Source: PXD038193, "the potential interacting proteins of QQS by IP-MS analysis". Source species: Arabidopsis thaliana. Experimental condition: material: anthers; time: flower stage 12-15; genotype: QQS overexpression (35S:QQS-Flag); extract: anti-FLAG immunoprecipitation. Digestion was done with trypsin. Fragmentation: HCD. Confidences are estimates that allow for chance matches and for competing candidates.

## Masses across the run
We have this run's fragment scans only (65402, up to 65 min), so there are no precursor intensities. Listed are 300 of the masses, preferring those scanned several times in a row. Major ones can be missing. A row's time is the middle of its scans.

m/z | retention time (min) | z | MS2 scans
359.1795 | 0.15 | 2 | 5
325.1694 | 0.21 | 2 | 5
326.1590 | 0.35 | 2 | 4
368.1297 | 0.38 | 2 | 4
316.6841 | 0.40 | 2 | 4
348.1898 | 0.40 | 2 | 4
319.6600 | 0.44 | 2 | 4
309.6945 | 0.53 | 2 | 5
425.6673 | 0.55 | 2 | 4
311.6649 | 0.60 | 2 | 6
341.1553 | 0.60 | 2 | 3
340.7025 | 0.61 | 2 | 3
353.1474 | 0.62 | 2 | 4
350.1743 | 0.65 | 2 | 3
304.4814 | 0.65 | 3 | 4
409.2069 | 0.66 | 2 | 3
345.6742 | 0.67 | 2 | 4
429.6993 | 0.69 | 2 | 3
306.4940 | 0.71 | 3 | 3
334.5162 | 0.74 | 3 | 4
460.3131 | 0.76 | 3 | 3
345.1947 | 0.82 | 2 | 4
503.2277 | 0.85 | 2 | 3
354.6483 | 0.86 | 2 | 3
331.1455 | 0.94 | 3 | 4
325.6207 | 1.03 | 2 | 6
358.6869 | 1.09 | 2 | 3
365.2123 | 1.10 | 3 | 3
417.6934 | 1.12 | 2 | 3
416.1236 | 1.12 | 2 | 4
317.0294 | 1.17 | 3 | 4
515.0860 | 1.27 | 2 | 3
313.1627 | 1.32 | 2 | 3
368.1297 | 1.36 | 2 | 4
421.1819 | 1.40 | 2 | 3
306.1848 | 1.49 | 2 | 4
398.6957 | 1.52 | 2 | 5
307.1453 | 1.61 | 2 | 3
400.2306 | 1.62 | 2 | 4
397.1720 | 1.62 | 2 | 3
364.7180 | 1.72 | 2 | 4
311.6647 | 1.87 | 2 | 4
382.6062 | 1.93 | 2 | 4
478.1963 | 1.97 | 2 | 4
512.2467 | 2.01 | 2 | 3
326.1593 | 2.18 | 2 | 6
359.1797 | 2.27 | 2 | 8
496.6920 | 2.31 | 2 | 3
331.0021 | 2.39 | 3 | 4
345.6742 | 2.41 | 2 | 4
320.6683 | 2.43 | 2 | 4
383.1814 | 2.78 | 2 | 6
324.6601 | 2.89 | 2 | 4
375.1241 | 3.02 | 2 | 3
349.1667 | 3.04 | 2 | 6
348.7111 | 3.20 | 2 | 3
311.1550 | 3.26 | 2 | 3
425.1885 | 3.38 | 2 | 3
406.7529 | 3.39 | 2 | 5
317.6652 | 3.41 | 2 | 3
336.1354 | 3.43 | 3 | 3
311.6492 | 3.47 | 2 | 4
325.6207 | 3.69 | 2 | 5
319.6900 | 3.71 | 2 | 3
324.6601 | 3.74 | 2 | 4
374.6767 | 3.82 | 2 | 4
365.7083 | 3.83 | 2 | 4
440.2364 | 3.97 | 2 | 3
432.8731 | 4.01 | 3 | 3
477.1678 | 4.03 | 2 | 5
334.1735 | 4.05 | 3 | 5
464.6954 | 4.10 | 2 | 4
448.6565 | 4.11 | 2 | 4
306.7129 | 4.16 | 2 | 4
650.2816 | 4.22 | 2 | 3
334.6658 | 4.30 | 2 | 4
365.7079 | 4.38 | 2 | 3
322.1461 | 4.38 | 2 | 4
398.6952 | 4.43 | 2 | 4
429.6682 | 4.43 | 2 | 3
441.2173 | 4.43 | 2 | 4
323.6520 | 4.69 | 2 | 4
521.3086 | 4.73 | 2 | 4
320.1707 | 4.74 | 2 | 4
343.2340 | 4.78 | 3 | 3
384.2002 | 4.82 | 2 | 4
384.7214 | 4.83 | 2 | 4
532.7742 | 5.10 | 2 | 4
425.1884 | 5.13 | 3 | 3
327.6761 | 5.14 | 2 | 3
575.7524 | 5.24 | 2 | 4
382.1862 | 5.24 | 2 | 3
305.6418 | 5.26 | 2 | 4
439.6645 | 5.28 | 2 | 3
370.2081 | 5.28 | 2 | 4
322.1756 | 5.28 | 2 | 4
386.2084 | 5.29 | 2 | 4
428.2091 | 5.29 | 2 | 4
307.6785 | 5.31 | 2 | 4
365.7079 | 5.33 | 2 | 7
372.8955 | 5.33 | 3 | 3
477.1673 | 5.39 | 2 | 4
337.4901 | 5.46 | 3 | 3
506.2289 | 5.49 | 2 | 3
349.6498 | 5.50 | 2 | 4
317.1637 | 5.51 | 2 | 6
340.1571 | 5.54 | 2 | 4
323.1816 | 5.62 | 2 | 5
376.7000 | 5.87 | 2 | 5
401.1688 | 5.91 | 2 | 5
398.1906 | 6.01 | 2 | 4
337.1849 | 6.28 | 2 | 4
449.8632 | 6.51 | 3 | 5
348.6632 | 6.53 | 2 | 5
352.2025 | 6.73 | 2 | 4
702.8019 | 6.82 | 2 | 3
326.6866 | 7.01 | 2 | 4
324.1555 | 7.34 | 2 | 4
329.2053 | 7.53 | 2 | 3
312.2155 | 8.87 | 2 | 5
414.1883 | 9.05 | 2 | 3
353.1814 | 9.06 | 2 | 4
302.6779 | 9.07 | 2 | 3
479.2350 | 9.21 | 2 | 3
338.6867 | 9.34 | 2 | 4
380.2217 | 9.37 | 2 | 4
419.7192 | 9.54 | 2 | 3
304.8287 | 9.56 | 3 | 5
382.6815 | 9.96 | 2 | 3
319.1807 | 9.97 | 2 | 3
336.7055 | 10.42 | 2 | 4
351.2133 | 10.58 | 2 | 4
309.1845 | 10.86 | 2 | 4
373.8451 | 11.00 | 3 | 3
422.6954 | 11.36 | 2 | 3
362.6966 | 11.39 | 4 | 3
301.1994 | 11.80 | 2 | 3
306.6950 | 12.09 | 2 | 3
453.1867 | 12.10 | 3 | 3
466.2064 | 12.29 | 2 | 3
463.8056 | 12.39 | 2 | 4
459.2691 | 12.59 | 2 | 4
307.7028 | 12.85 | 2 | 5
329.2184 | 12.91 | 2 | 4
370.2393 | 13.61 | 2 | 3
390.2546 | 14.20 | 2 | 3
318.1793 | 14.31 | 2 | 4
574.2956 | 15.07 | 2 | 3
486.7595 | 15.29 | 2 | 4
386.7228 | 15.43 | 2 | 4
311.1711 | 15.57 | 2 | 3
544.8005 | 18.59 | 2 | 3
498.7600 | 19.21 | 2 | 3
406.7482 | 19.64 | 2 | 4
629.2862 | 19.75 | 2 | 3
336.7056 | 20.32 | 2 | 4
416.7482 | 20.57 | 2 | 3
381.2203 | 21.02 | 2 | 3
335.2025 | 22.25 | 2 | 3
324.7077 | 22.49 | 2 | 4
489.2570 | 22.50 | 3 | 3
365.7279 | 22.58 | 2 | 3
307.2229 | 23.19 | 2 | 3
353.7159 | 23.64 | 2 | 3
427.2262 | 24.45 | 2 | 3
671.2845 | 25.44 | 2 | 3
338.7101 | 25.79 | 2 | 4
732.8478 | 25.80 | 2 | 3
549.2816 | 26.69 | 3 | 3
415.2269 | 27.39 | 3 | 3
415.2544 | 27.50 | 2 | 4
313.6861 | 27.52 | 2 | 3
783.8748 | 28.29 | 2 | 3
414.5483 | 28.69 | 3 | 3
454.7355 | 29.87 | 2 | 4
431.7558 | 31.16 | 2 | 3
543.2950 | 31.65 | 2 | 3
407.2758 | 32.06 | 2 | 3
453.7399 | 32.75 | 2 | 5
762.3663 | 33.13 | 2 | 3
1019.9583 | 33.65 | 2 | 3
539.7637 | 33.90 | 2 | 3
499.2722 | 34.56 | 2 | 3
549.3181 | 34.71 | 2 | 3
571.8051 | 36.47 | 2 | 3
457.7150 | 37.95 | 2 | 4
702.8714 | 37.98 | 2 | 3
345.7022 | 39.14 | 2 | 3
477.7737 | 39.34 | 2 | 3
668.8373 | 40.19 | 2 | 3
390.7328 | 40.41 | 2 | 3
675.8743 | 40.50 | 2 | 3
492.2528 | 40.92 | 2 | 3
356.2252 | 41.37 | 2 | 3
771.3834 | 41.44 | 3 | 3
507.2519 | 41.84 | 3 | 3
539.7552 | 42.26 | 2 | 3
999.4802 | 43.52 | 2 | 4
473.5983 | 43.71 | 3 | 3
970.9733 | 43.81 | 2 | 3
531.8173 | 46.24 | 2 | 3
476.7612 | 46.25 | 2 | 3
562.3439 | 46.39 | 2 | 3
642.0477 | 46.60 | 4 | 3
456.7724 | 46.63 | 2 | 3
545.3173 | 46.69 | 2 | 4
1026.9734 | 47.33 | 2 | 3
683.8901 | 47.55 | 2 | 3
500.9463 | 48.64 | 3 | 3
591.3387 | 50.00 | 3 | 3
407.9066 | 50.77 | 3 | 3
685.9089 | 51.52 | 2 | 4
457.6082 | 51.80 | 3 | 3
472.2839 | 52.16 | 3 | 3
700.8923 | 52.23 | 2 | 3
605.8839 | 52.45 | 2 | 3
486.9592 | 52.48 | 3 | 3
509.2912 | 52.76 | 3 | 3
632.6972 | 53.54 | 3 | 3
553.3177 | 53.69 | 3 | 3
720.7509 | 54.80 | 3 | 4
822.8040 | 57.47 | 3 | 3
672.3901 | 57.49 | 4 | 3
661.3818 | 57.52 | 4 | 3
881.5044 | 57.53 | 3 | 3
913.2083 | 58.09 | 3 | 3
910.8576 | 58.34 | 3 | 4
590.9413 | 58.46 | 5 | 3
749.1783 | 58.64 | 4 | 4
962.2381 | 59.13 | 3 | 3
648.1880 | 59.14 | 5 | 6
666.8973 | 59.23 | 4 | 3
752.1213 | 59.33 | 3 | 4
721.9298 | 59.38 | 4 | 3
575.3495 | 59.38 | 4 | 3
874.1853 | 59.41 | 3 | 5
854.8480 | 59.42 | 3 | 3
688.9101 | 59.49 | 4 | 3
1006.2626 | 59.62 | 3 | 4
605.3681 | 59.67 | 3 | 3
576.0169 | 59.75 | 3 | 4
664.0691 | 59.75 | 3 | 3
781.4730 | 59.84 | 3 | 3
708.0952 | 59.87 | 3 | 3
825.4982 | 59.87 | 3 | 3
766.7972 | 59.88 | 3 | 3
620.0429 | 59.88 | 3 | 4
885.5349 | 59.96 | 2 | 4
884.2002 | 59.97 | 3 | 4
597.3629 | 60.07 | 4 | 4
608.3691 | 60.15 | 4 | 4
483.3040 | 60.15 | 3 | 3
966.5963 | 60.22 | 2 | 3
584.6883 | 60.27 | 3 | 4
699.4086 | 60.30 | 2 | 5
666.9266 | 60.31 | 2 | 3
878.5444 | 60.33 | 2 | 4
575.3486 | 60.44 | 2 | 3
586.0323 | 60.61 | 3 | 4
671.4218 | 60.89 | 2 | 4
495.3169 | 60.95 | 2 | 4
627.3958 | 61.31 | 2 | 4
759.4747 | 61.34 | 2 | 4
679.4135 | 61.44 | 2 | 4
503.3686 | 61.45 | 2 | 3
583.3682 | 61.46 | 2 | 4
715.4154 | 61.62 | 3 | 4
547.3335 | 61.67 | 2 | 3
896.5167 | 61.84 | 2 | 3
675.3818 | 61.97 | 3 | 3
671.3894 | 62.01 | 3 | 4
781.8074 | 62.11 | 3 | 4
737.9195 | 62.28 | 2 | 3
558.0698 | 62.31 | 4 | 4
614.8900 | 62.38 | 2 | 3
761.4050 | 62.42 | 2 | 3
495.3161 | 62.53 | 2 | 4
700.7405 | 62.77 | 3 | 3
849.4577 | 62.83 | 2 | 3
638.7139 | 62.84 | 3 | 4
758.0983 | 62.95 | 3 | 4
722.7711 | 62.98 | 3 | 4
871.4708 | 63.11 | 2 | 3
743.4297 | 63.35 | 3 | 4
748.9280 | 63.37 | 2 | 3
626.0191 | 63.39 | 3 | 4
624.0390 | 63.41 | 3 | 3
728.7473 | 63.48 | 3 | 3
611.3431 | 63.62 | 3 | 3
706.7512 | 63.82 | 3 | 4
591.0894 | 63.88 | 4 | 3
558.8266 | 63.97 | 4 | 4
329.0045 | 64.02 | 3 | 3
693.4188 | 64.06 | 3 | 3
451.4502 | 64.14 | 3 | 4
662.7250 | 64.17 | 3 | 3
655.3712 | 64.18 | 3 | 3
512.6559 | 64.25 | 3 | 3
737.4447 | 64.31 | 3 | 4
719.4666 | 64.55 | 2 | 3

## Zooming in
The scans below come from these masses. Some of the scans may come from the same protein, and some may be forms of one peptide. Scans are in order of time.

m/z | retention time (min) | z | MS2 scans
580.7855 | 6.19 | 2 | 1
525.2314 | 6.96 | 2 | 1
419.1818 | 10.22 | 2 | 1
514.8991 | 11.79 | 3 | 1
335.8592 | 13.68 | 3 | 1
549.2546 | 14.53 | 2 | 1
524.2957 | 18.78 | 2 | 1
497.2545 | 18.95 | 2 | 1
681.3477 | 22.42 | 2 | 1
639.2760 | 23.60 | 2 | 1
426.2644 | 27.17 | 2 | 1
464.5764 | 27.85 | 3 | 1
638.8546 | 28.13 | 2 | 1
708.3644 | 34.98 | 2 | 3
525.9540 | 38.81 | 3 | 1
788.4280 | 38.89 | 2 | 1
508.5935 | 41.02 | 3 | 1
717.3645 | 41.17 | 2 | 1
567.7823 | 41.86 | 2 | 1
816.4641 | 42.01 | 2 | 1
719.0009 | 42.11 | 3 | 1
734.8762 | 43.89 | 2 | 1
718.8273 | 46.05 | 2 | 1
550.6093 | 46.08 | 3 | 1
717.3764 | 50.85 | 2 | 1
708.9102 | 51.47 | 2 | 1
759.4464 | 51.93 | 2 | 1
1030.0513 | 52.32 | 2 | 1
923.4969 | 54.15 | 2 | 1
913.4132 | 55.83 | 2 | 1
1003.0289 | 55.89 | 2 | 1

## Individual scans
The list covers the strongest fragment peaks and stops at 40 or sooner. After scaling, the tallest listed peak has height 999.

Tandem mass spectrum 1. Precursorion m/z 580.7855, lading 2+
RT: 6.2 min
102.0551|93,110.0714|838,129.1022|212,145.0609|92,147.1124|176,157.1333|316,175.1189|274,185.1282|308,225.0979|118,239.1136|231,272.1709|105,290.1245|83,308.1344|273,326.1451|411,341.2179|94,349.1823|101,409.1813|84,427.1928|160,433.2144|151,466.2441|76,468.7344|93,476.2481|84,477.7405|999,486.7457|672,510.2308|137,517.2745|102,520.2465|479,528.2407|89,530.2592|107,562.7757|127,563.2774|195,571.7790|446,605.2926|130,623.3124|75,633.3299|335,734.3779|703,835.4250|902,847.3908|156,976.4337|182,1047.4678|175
Assigned peaks: y1 +K (147.1124), y4 +NSQ (476.2481), y5 +E (605.2926), y7 +NQ (847.3908), y8 +E (976.4337), y9 +A (1047.4678), b2 +IA (185.1282), y1-H2O (129.1022), a2 (157.1333), parent-H2O(2+) (571.7790), imm E (102.0551)
Assignment: IAENQENSQK - 90%

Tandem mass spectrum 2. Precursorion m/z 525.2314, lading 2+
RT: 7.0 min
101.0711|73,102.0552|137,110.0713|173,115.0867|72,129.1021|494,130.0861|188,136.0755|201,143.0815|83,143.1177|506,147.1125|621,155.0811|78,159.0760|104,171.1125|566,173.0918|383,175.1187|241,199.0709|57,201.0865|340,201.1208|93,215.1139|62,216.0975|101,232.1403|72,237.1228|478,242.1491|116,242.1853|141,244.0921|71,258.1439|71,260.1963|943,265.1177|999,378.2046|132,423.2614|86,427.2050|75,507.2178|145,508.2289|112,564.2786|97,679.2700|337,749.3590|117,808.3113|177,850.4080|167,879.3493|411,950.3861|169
Assigned peaks: y1 +K (147.1125), y4 +EC[+57.0215]A (507.2178), y6 +GD (679.2700), y7 +E (808.3113), y8 +A (879.3493), y9 +A (950.3861), b2 +VA (171.1125), b3 +A (242.1491), y1-H2O (129.1021), y1-NH3 (130.0861), y2-NH3 (201.1208), a2 (143.1177), imm E (102.0552)
Assignment: VAAEGDEC[+57.0215]AK - 99%

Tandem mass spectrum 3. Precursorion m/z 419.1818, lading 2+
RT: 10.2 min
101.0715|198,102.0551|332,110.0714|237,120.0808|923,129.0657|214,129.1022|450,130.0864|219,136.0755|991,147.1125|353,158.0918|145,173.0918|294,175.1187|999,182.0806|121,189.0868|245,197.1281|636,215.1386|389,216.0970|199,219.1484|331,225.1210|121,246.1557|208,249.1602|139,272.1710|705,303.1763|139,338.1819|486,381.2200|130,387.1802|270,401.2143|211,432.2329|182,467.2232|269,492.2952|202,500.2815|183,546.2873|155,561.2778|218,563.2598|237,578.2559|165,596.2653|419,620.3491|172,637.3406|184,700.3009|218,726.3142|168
Assigned peaks: no assignments
Assignment: unassigned

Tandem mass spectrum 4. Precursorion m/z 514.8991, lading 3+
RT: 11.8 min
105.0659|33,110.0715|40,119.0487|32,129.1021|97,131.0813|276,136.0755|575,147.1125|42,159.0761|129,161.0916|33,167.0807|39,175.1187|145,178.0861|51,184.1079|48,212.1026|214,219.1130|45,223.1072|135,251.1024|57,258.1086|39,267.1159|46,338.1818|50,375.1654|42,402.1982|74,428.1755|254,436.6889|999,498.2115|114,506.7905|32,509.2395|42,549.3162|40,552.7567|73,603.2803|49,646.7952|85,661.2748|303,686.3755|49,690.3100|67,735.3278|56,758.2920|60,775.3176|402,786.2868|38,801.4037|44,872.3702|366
Assigned peaks: y1 +R (175.1187), y4 +QFV (549.3162), y5 +H (686.3755), y6 +D (801.4037), y8(2+) +SE (509.2395), y9(2+) +S (552.7567), y10(2+) +T (603.2803), y11(2+) +S (646.7952), y12(2+) +S (690.3100), b2 +YS (251.1024), a2 (223.1072), imm H (110.0715), imm Y (136.0755)
Assignment: YSSTSSEDHQFVR - 99%

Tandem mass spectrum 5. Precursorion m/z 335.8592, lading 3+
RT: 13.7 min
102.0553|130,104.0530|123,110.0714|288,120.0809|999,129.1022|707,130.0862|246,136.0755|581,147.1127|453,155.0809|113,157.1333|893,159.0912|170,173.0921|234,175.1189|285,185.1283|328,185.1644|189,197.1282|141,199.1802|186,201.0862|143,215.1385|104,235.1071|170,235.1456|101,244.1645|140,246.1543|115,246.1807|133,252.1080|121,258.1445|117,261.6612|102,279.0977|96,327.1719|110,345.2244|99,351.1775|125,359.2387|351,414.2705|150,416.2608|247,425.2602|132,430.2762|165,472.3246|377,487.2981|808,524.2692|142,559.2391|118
Assigned peaks: y1 +K (147.1127), y1-H2O (129.1022), y1-NH3 (130.0862), y2-H2O (258.1445), imm E (102.0553), imm Y (136.0755)
Assignment: LKPDYLEK - 45% or AIYDIPSVK - 10%
Different peptides fit this precursor.

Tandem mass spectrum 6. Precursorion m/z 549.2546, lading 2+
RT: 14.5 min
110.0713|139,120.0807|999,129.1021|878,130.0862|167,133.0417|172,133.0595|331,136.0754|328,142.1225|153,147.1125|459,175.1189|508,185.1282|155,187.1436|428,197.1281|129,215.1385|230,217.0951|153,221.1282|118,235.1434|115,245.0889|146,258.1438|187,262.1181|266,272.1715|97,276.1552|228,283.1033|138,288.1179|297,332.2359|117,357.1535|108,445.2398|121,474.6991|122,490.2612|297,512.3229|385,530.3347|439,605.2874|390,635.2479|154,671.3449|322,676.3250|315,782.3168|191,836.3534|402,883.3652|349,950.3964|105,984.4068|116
Assigned peaks: y1 +K (147.1125), y2 +E (276.1552), y5 +EDD (635.2479), y6 +F (782.3168), y7 +T (883.3652), y8 +T (984.4068), b2 +LT (215.1385), y1-H2O (129.1021), y1-NH3 (130.0862), y2-H2O (258.1438), b2-H2O (197.1281), b4-H2O (445.2398), a2 (187.1436), imm F (120.0807)
Assignment: LTTFEDDEK - 99%

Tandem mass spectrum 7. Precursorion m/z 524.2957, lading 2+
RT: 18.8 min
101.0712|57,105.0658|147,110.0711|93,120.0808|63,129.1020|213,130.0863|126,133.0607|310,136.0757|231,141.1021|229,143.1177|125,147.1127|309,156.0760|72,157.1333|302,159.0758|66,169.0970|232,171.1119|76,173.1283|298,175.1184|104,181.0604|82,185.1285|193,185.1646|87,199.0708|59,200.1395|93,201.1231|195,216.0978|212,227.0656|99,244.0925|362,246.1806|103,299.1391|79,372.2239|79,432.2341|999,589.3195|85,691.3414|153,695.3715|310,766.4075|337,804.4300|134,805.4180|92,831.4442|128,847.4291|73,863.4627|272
Assigned peaks: y1 +K (147.1127), y6 (695.3715), y7 +A (766.4075), y8 +P (863.4627), y8(2+) (432.2341), b2 +IA (185.1285), y1-H2O (129.1020), y1-NH3 (130.0863), a2 (157.1333), int. AP-CO (141.1021), int. AP (169.0970), int. SL-CO (173.1283), int. SL (201.1231), imm Q (101.0712), imm Y (136.0757)
Assignment: IAPAGQYSLK - 85%

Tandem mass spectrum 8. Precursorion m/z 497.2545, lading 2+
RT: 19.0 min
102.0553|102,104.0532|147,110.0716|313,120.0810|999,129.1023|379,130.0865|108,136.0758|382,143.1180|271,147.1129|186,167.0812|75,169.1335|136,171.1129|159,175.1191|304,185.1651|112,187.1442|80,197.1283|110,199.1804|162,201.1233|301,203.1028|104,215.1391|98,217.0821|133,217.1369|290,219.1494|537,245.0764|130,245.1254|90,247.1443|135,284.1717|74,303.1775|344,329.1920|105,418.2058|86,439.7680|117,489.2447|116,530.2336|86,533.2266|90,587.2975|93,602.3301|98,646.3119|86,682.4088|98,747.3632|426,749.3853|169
Assigned peaks: y1 +R (175.1191), y2 +Q (303.1775), y3 +D (418.2058), y4 +D (533.2266), y5 +L (646.3119), y6 +T (747.3632), b2 +FV (247.1443), a2 (219.1494), imm F (120.0810)
Assignment: FVTLDDQR - 99%

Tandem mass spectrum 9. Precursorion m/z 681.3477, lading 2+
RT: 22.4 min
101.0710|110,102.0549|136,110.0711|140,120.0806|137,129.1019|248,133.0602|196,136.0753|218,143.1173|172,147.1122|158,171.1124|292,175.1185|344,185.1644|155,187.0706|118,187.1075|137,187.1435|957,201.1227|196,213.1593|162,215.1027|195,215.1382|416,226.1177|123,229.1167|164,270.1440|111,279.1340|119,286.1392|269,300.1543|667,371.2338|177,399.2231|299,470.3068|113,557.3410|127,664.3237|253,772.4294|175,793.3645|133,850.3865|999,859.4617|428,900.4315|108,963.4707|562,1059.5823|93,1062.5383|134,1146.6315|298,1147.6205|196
Assigned peaks: y1 +R (175.1185), y6 (664.3237), y7 +E (793.3645), y8 +G (850.3865), y9 +L (963.4707), y10 +V (1062.5383), b2 +LG (171.1124), b3 +E (300.1543), b4 +V (399.2231), a2 (143.1173), int. GEV (286.1392), imm E (102.0549)
Assignment: LGEVLGESSESVR - 99%

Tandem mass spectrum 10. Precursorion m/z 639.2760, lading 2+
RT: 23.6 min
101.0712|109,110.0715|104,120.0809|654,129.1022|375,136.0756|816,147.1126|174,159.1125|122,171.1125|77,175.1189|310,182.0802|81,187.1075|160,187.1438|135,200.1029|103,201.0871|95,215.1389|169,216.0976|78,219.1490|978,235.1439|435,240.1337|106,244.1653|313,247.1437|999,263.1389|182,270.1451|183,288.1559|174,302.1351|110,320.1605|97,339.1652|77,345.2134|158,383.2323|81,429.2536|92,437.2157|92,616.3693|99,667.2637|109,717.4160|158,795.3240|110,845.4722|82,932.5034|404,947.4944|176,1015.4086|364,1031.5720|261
Assigned peaks: y1 +R (175.1189), y3 +FD (437.2157), y5 +DD (667.2637), y6 +Q (795.3240), y8 +GY (1015.4086), b2 +VY (263.1389), b3 +G (320.1605), a2 (235.1439), imm Q (101.0712), imm F (120.0809), imm Y (136.0756)
Assignment: VYGYQDDFDR - 99%

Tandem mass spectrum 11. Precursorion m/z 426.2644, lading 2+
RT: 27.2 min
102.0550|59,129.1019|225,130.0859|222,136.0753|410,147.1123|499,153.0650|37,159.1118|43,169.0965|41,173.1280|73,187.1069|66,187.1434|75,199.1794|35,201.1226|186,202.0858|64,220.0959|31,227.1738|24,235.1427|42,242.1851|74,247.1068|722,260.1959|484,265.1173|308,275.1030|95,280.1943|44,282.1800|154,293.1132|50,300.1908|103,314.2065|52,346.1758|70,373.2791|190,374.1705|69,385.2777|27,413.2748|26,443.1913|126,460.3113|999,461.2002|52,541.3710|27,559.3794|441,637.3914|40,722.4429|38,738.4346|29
Assigned peaks: y1 +K (147.1123), y2 +I (260.1959), y3 +L (373.2791), y5 +YT (637.3914), y6 +T (738.4346), y1-H2O (129.1019), y1-NH3 (130.0859), y2-H2O (242.1851), a2 (187.1434), imm Y (136.0753)
Assignment: ITYTLIK - 90%

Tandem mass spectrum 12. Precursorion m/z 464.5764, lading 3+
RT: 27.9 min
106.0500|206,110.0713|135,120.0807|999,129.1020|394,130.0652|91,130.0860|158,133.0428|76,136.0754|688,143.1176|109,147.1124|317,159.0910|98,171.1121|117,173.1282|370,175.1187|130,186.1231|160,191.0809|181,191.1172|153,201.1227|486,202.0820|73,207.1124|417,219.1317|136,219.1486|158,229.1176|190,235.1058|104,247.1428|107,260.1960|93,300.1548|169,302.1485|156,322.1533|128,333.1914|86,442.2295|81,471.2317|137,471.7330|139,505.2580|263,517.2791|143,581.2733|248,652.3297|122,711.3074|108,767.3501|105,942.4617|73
Assigned peaks: y1 +K (147.1124), y5 (505.2580), y6 +F (652.3297), b4 (442.2295), y1-H2O (129.1020), y1-NH3 (130.0860), b9-NH3(2+) (471.2317), imm F (120.0807), b9-NH3(2+) isotope (471.7330)
Assignment: KTPDLNAFADATK - 90%

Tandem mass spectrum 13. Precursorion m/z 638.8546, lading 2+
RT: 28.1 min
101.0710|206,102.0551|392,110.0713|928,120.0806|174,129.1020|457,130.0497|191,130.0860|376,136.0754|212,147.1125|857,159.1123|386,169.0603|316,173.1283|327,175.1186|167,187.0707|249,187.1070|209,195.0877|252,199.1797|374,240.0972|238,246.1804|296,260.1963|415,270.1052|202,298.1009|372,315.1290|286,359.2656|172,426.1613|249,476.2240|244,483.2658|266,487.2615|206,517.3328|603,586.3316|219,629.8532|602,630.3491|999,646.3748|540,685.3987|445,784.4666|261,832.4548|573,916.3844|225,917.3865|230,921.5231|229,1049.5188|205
Assigned peaks: y1 +R (175.1186), y5 (487.2615), y6 +V (586.3316), y7 +V (685.3987), y8 +V (784.4666), y9 +H (921.5231), b3-NH3 (240.0972), b5-NH3 (476.2240), a1 (101.0710), parent-H2O(2+) (629.8532), parent-NH3(2+) (630.3491), imm H (110.0713)
Assignment: QAGVHVVVGTPGR - 90%

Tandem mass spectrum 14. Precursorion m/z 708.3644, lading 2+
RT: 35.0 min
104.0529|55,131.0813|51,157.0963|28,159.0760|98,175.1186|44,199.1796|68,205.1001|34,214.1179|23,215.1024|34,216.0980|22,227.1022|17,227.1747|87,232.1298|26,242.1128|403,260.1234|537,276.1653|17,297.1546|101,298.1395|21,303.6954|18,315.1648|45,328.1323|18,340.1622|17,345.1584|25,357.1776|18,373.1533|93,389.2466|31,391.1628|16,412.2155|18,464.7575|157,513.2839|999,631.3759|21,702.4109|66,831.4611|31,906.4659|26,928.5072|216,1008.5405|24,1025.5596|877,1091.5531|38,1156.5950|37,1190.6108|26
Assigned peaks: y1 +R (175.1186), y2 +T (276.1653), y3 +I (389.2466), y5 +LE (631.3759), y6 +A (702.4109), y7 +E (831.4611), y8 +P (928.5072), y8(2+) (464.7575), y9 +P (1025.5596), y9(2+) (513.2839), y10 +M (1156.5950), b2 +SA (159.0760), b3 +T (260.1234), b4 +M (391.1628), y9-NH3 (1008.5405), b3-H2O (242.1128), b4-H2O (373.1533), a2 (131.0813), a3 (232.1298), int. PE (227.1022), int. PEA (298.1395), imm M (104.0529)
Assignment: SATMPPEALEITR - 99%

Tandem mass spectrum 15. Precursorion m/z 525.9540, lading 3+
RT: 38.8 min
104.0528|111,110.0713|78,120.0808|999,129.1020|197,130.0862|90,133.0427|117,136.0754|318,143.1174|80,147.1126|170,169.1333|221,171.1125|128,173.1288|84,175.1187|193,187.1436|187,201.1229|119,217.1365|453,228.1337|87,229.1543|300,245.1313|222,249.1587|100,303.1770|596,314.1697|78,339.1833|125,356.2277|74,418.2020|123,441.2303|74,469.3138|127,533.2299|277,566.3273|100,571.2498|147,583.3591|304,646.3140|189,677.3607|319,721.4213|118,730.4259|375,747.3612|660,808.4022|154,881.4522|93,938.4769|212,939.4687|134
Relative to scan 8, the neutral mass is about 582.35 Da heavier. Shared peaks include that scan's y1, y2, y3, y4, y5 and y6.
Assigned peaks: y1 +R (175.1187), y2 +Q (303.1770), y3 +D (418.2020), y4 +D (533.2299), y5 +L (646.3140), y6 +T (747.3612), b4 (356.2277), b5 +I (469.3138), b6 +N (583.3591), b7 +F (730.4259), b6-NH3 (566.3273), int. VA-CO (143.1174), int. VA (171.1125), int. VT-CO (173.1288), int. VT (201.1229), int. IN (228.1337), imm F (120.0808)
Assignment: KGVAINFVTLDDQR - 99%

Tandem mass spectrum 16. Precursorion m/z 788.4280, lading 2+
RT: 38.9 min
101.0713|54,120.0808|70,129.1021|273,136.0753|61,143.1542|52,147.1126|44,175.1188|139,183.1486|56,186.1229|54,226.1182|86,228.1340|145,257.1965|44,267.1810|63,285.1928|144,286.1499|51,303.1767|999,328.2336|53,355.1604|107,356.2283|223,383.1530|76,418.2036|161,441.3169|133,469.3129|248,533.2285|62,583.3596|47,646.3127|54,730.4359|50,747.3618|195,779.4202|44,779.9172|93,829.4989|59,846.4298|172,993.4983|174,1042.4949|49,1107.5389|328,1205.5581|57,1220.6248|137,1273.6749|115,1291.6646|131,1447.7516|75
Same neutral mass as scan 15, at another charge and at about the same time. Recurring here: scan 15's b5, b6, y1, y2, y3, y4, y5 and y6.
Assigned peaks: y1 +R (175.1188), y2 +Q (303.1767), y3 +D (418.2036), y4 +D (533.2285), y5 +L (646.3127), y6 +T (747.3618), y7 +V (846.4298), y8 +F (993.4983), y9 +N (1107.5389), y10 +I (1220.6248), y11 +A (1291.6646), y13 +GV (1447.7516), b2 +KG (186.1229), b3 +V (285.1928), b4 +A (356.2283), b5 +I (469.3129), b6 +N (583.3596), b8 +FV (829.4989), b12 (1273.6749), y2-NH3 (286.1499), b3-H2O (267.1810), a3 (257.1965), a4 (328.2336), a5 (441.3169), parent-H2O(2+) (779.4202), parent-NH3(2+) (779.9172), int. IN (228.1340), imm Q (101.0713), imm F (120.0808)
Assignment: KGVAINFVTLDDQR - 99%

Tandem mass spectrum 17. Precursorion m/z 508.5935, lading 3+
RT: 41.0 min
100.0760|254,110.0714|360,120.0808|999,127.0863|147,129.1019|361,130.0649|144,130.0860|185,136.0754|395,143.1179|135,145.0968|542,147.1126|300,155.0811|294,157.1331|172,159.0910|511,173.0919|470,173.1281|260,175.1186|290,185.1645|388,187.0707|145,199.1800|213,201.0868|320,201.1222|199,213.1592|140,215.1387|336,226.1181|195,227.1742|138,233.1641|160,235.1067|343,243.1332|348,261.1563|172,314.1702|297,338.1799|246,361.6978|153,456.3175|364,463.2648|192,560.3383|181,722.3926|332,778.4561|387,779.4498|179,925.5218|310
Assigned peaks: y1 +K (147.1126), y2 +N (261.1563), y5 +SIV (560.3383), y1-H2O (129.1019), y1-NH3 (130.0860), a2 (235.1067), imm F (120.0808)
Assignment: DFGEETTALSIVNK - 30% or LELC[+57.0215]GLDPAELHR via the M+1 peak - 20%
Different peptides fit this precursor.

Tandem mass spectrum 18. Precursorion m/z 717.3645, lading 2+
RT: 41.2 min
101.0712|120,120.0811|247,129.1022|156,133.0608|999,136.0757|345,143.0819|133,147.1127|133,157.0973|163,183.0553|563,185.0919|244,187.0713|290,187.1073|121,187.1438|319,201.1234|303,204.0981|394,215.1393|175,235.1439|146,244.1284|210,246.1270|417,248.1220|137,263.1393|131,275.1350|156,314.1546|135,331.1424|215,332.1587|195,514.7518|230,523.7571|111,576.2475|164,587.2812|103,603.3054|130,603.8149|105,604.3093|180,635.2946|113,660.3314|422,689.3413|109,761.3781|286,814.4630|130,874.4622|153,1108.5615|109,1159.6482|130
Assigned peaks: y1 +K (147.1127), y6 (660.3314), y7 +T (761.3781), y8 +L (874.4622), y10 +SF (1108.5615), y11(2+) +P (603.3054), y1-H2O (129.1022), y2-NH3 (244.1284), a2 (201.1234), int. PSF (332.1587), imm F (120.0811)
Assignment: DLPSFLTPSNTNK - 99%

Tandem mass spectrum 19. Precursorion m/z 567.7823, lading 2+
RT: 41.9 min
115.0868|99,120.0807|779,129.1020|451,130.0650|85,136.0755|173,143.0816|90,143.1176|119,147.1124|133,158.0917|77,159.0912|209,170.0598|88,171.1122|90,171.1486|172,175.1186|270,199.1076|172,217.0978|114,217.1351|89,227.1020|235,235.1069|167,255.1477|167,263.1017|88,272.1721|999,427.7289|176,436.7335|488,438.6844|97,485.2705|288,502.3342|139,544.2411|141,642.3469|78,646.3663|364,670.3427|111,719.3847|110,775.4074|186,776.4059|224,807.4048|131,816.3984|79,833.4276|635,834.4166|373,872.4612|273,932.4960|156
Assigned peaks: y1 +R (175.1186), y5 (646.3663), y6 +E (775.4074), y7 +P (872.4612), y7(2+) (436.7335), b2 +FD (263.1017), y1-NH3 (158.0917), y7-H2O(2+) (427.7289), a2 (235.1069), imm F (120.0807), imm W (159.0912)
Assignment: FDPETALWR - 99%

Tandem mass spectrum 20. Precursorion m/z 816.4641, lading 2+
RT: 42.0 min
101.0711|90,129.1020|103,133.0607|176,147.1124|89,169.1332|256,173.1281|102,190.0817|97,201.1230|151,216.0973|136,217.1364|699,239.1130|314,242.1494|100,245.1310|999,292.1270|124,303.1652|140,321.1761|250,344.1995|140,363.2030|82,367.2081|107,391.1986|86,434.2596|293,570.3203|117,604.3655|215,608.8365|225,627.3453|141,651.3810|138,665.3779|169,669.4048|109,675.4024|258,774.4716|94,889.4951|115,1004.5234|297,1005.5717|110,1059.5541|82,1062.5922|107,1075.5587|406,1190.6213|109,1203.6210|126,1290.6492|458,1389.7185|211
Assigned peaks: y1 +N (133.0607), y2 +G (190.0817), y3 +L (303.1652), y6 +PGI (570.3203), y7 +G (627.3453), b2 +TH (239.1130), b3 +K (367.2081), b9 (1005.5717), b10 +G (1062.5922), b12(2+) +PG (608.8365), b13(2+) +I (665.3779)
Assignment: THKPLSVELGPGILGN - 99%

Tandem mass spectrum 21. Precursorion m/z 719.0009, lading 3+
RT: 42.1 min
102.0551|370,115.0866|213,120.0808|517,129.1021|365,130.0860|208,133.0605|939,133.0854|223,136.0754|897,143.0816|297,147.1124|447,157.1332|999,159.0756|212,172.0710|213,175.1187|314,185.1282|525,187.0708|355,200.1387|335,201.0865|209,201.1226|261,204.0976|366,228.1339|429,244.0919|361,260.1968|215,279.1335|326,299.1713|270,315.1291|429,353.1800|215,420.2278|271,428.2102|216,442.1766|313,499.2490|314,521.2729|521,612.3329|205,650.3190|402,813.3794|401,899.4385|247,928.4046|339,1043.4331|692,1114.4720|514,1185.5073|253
Assigned peaks: y1 +K (147.1124), y2 +L (260.1968), y3 +C[+57.0215] (420.2278), y4 +T (521.2729), y5 +E (650.3190), y6 +Y (813.3794), y7 +D (928.4046), y8 +D (1043.4331), y9 +A (1114.4720), y10 +A (1185.5073), b2 +AI (185.1282), b3 +N (299.1713), b4 +E (428.2102), b5 +A (499.2490), b6 +L (612.3329), b9 +SAE (899.4385), y1-H2O (129.1021), y1-NH3 (130.0860), a2 (157.1332), int. AA-CO (115.0866), int. AA (143.0816), int. SA (159.0756), int. AD (187.0708), int. IN-CO (200.1387), int. EA (201.0865), int. LS (201.1226), int. IN (228.1339), int. NE (244.0919), int. NEA (315.1291), imm E (102.0551), imm Y (136.0754)
Assignment: AINEALSAEAAADDYETC[+57.0215]LK - 99%

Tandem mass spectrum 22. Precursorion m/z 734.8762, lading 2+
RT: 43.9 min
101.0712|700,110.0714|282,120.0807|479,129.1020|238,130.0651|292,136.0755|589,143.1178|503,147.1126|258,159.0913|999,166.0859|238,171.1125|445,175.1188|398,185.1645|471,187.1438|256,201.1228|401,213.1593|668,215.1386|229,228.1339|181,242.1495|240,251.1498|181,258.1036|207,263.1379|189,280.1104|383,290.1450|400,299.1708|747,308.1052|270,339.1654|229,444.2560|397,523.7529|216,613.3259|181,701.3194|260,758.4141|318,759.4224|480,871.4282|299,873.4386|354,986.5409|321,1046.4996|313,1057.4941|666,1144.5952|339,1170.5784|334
Assigned peaks: y1 +R (175.1188), y5 (701.3194), y7 +AV (871.4282), y9 +GE (1057.4941), y10 +L (1170.5784), b2 +GI (171.1125), b3 +Q (299.1708), a2 (143.1178), imm Q (101.0712), imm Y (136.0755)
Assignment: GIQLGEAVYEYAR - 99%

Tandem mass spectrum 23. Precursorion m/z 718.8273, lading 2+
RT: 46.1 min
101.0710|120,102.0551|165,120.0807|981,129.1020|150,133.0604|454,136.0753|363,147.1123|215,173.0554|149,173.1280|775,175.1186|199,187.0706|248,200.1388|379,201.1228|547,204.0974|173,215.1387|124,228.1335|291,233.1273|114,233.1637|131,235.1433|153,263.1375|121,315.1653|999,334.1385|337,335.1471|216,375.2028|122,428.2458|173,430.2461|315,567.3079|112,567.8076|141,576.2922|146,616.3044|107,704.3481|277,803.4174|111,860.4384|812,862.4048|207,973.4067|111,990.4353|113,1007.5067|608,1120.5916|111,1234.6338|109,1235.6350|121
Assigned peaks: y1 +K (147.1123), y3 +PW (430.2461), y5 +GE (616.3044), y8 +QMD (990.4353), b2 +DA (187.0706), b3 +F (334.1385), y1-H2O (129.1020), y8-NH3 (973.4067), imm Q (101.0710), imm E (102.0551), imm F (120.0807)
Assignment: DAFLQMDGEPWK - 99%
Likely co-fragmented peptide: SINLFGVQQIC[+57.0215]R/2 at m/z 717.88, with y1 (175.1186), b2 (201.1228), b3 (315.1653), y2 (335.1471), b4 (428.2458), y4 (576.2922), y5 (704.3481), y6 (803.4174), y7 (860.4384), y8 (1007.5067), y9 (1120.5916), y10 (1234.6338)

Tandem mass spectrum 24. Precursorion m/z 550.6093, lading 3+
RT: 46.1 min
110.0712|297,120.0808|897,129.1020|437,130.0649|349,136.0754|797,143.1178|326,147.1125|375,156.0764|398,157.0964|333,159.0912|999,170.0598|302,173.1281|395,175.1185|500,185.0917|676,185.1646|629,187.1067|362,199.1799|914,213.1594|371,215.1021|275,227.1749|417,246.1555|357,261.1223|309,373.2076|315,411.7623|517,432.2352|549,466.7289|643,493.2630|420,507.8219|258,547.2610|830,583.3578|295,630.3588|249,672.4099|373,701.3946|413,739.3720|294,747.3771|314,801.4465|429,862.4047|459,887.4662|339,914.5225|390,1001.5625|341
Assigned peaks: y1 +R (175.1185), y2 +A (246.1555), y3 +W (432.2352), y4 +D (547.2610), y6 +SI (747.3771), y7 +D (862.4047), b2 +LV (213.1594), a2 (185.1646), imm Y (136.0754), imm W (159.0912)
Assignment: LVESPYVDSIDWAR - 99%

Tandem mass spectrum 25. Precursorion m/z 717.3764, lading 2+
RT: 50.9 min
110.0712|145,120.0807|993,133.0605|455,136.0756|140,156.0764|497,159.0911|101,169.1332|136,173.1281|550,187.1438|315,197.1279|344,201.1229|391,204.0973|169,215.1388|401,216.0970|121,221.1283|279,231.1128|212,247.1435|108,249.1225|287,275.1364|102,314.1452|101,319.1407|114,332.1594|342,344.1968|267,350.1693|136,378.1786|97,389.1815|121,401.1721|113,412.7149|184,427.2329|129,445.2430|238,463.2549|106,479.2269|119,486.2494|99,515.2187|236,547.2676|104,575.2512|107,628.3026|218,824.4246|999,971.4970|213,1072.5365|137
Assigned peaks: y1 +H (156.0764), y3 +SA (314.1452), y4 +S (401.1721), y5 +N (515.2187), y6 +I (628.3026), y8 +PV (824.4246), y8(2+) (412.7149), y9 +F (971.4970), y9(2+) (486.2494), y10 +T (1072.5365), b2 +IT (215.1388), b4 +FT (463.2549), b2-H2O (197.1279), b3-H2O (344.1968), b4-H2O (445.2430), a2 (187.1438), int. TF-CO (221.1283), int. TF-H2O (231.1128), int. TF (249.1225), int. TFT-H2O (332.1594), int. TFT (350.1693), imm H (110.0712), imm F (120.0807)
Assignment: ITFTFPVINSSAH - 99%

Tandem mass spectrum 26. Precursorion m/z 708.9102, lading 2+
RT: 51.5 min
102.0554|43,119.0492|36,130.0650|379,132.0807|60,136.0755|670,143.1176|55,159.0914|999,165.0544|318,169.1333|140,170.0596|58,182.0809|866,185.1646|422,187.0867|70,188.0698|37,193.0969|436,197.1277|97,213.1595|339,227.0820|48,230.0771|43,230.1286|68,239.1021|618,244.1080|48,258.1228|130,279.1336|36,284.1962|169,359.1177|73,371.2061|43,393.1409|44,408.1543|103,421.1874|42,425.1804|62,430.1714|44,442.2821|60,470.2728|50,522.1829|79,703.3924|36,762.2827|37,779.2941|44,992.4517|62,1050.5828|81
Assigned peaks: y6 (703.3924), y9 +YAI (1050.5828), a2 (143.1176), imm E (102.0554), imm Y (136.0755)
Assignment: GIPVYAISQVLEK - 60%

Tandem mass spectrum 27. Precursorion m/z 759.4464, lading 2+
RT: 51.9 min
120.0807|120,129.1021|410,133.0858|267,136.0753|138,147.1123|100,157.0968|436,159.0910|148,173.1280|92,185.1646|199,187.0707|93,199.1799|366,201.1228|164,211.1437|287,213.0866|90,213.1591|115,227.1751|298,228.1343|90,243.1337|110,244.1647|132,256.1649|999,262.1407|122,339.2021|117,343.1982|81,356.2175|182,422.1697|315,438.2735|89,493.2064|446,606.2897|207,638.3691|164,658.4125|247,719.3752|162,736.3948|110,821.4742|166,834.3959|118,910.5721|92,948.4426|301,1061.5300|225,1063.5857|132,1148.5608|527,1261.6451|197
Assigned peaks: y1 +K (147.1123), y6 (658.4125), y7 +Y (821.4742), b2 +IL (227.1751), b3 +E (356.2175), y1-H2O (129.1021), a2 (199.1799), imm Y (136.0753)
Assignment: ILEVELYPTLLSK - 99%

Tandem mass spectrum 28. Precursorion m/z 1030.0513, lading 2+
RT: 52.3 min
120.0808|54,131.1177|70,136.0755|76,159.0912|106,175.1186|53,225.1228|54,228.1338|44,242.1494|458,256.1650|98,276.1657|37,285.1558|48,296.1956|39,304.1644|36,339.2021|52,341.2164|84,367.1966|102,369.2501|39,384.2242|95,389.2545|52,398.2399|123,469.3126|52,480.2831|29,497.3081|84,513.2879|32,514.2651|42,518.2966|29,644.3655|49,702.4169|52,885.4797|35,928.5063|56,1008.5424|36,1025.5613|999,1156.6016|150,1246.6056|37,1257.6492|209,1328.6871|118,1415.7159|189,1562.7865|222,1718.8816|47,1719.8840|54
Relative to scan 14, the neutral mass is about 643.37 Da heavier. Shared peaks include scan 14's y1, y2, y3, y6, y8, y9, y9(2+) and y10.
Assigned peaks: y1 +R (175.1186), y2 +T (276.1657), y3 +I (389.2545), y4 +E (518.2966), y6 +AL (702.4169), y8 +PE (928.5063), y9 +P (1025.5613), y9(2+) (513.2879), y10 +M (1156.6016), y11 +T (1257.6492), y12 +A (1328.6871), y13 +S (1415.7159), y14 +F (1562.7865), y16 +GV (1718.8816), b2 +IQ (242.1494), b3 +V (341.2164), b4 +G (398.2399), b5 +V (497.3081), y9-NH3 (1008.5424), b2-NH3 (225.1228), b5-NH3 (480.2831), b9-H2O (885.4797), a5 (469.3126), int. QV (228.1338), int. VGV (256.1650), int. QVG (285.1558), int. GVF (304.1644), int. QVGV (384.2242), imm F (120.0808), y16 isotope (1719.8840)
Assignment: IQVGVFSATMPPEALEITR - 99%

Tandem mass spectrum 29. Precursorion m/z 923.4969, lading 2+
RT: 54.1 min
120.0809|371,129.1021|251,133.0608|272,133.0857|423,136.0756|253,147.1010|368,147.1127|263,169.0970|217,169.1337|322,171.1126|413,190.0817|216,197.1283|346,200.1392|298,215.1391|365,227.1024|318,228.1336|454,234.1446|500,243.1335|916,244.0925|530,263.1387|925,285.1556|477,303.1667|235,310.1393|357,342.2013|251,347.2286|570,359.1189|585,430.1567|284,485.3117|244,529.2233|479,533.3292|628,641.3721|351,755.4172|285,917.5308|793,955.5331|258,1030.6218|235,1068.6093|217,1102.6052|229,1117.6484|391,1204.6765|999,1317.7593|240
Assigned peaks: y1 +K (147.1127), y2 +S (234.1446), y3 +L (347.2286), y5 +SV (533.3292), y9 (917.5308), y10 +L (1030.6218), y11 +S (1117.6484), y12 +S (1204.6765), y13 +I (1317.7593), b2 +VA (171.1126), b3 +N (285.1556), b5 +ED (529.2233), y1-H2O (129.1021), int. NED (359.1189), int. ANED (430.1567)
Assignment: VANEDISSLGDLVSVLSK - 99%

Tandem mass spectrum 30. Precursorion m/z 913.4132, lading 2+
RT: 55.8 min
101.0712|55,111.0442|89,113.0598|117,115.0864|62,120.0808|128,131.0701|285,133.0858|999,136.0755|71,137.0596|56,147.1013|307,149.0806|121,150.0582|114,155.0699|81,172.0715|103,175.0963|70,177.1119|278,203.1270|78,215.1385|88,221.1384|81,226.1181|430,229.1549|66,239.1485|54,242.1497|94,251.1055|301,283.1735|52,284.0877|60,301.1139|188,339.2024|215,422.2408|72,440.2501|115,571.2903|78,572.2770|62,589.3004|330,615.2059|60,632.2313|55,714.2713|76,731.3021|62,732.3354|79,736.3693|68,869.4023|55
Assigned peaks: y1 +M (150.0582), y2 +T (251.1055), y5 +PQL (589.3004), y6 +F (736.3693), b2 +GN (172.0715), b3 +E (301.1139), b6 +MAE (632.2313), b7 +V (731.3021), y5-H2O (571.2903), y5-NH3 (572.2770), b3-NH3 (284.0877), b6-NH3 (615.2059), b7-NH3 (714.2713), int. PQL (339.2024), int. PQLT (440.2501), imm Q (101.0712), imm F (120.0808)
Assignment: GNEMAEVLMDFPQLTM - 99%

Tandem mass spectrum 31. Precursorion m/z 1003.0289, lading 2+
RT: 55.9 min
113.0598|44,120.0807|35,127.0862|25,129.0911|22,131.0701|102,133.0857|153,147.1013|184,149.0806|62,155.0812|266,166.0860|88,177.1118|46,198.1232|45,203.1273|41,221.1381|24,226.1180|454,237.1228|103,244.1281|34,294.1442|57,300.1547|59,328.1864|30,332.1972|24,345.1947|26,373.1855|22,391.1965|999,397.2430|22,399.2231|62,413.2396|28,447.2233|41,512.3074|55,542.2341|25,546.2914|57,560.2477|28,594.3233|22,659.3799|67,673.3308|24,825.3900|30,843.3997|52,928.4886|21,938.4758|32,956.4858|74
Assigned peaks: y1 +F (166.0860), y2 +A (237.1228), y3 +G (294.1442), y4 +P (391.1965), b3 +VLD (328.1864), b4 +A (399.2231), b5 +L (512.3074), b6 +F (659.3799), y4-H2O (373.1855), int. PG-CO (127.0862), int. PG (155.0812), int. PGA (226.1180), int. LDA (300.1547), int. ALF (332.1972), int. PSVL (397.2430), int. LDAL (413.2396), int. DALF (447.2233), imm F (120.0807)
Assignment: VLDALFPSVLGGTC[+57.0215]AIPGAF - 90%

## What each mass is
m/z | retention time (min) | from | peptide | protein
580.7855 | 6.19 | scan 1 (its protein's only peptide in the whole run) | IAENQENSQK | CASP (rests on one peptide)
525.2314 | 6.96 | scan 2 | VAAEGDEC[+57.0215]AK | DGK3
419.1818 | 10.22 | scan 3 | unassigned | -
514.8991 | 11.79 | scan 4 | YSSTSSEDHQFVR | DEGP7
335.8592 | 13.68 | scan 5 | LKPDYLEK (only a guess) | DGK3, if the peptide is right
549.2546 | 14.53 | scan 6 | LTTFEDDEK | VHA-A
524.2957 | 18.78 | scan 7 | IAPAGQYSLK | VHA-A
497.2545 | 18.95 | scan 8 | FVTLDDQR | TIF4A-2
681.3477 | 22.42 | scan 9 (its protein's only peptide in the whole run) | LGEVLGESSESVR | SIS domain-containing protein (Q8LEI8) (rests on one peptide)
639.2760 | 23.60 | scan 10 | VYGYQDDFDR | starch synthase (A0A7G2FKR7)
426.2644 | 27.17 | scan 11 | ITYTLIK | VHA-A
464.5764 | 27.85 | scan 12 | KTPDLNAFADATK | DEGP7
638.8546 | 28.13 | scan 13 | QAGVHVVVGTPGR | TIF4A-2 (or a close relative)
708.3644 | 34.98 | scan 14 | SATMPPEALEITR | TIF4A-2 (or a close relative)
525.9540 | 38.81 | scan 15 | KGVAINFVTLDDQR | TIF4A-2
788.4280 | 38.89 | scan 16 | KGVAINFVTLDDQR | TIF4A-2
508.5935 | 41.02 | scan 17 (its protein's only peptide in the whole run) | DFGEETTALSIVNK (only a guess) | RPS12A, if the peptide is right (rests on one peptide)
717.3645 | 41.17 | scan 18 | DLPSFLTPSNTNK | UGT75B1
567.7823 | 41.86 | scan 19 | FDPETALWR | DEGP7
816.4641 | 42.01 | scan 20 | THKPLSVELGPGILGN | VHA-A
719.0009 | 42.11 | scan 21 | AINEALSAEAAADDYETC[+57.0215]LK | PGL3
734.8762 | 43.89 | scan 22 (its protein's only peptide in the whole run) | GIQLGEAVYEYAR | T7N9.21 (Q9LFX3) (rests on one peptide)
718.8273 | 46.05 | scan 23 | DAFLQMDGEPWK | DGK3
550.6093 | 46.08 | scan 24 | LVESPYVDSIDWAR | PGL3
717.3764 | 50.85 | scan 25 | ITFTFPVINSSAH | PGL3
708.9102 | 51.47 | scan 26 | GIPVYAISQVLEK (uncertain) | DEGP7, if the peptide is right
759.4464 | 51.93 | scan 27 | ILEVELYPTLLSK | DEGP7
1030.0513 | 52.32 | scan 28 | IQVGVFSATMPPEALEITR | TIF4A-2 (or a close relative)
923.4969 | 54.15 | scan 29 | VANEDISSLGDLVSVLSK | DEGP7
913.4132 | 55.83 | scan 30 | GNEMAEVLMDFPQLTM | VHA-A
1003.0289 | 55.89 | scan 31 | VLDALFPSVLGGTC[+57.0215]AIPGAF | VHA-A

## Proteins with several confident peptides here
- Scans 2 and 23: 2 peptides of Diacylglycerol kinase 3 (DGK3, Q8VZG1). These scans cover residues 143-152 and 451-462 of its 488 residues. Scan 5 may belong here too.
- Scans 4, 12, 19, 27 and 29: 5 peptides of Protease Do-like 7 (DEGP7, Q8RY22). These scans cover residues 428-445, 808-820, 857-869, 1031-1043 and 1081-1089 of its 1097 residues. Scan 26 may belong here too.
- Scans 6, 7, 11, 20, 30 and 31: 6 peptides of V-type proton ATPase catalytic subunit A (VHA-A, O23654). These scans cover residues 9-17, 85-100, 181-190, 235-254, 283-298 and 569-575 of its 623 residues.
- Scans 8, 13, 14, 15, 16 and 28: 5 peptides of Eukaryotic initiation factor 4A-2 (TIF4A-2, P41377). These scans cover residues 155-167, 213-231 and 375-388 of its 412 residues. 3 of the peptides could also come from a close relative.
- Scans 21, 24 and 25: 3 peptides of 6-phosphogluconolactonase 3, chloroplastic (PGL3, Q84WW2). These scans cover residues 130-143, 183-202 and 265-277 of its 325 residues.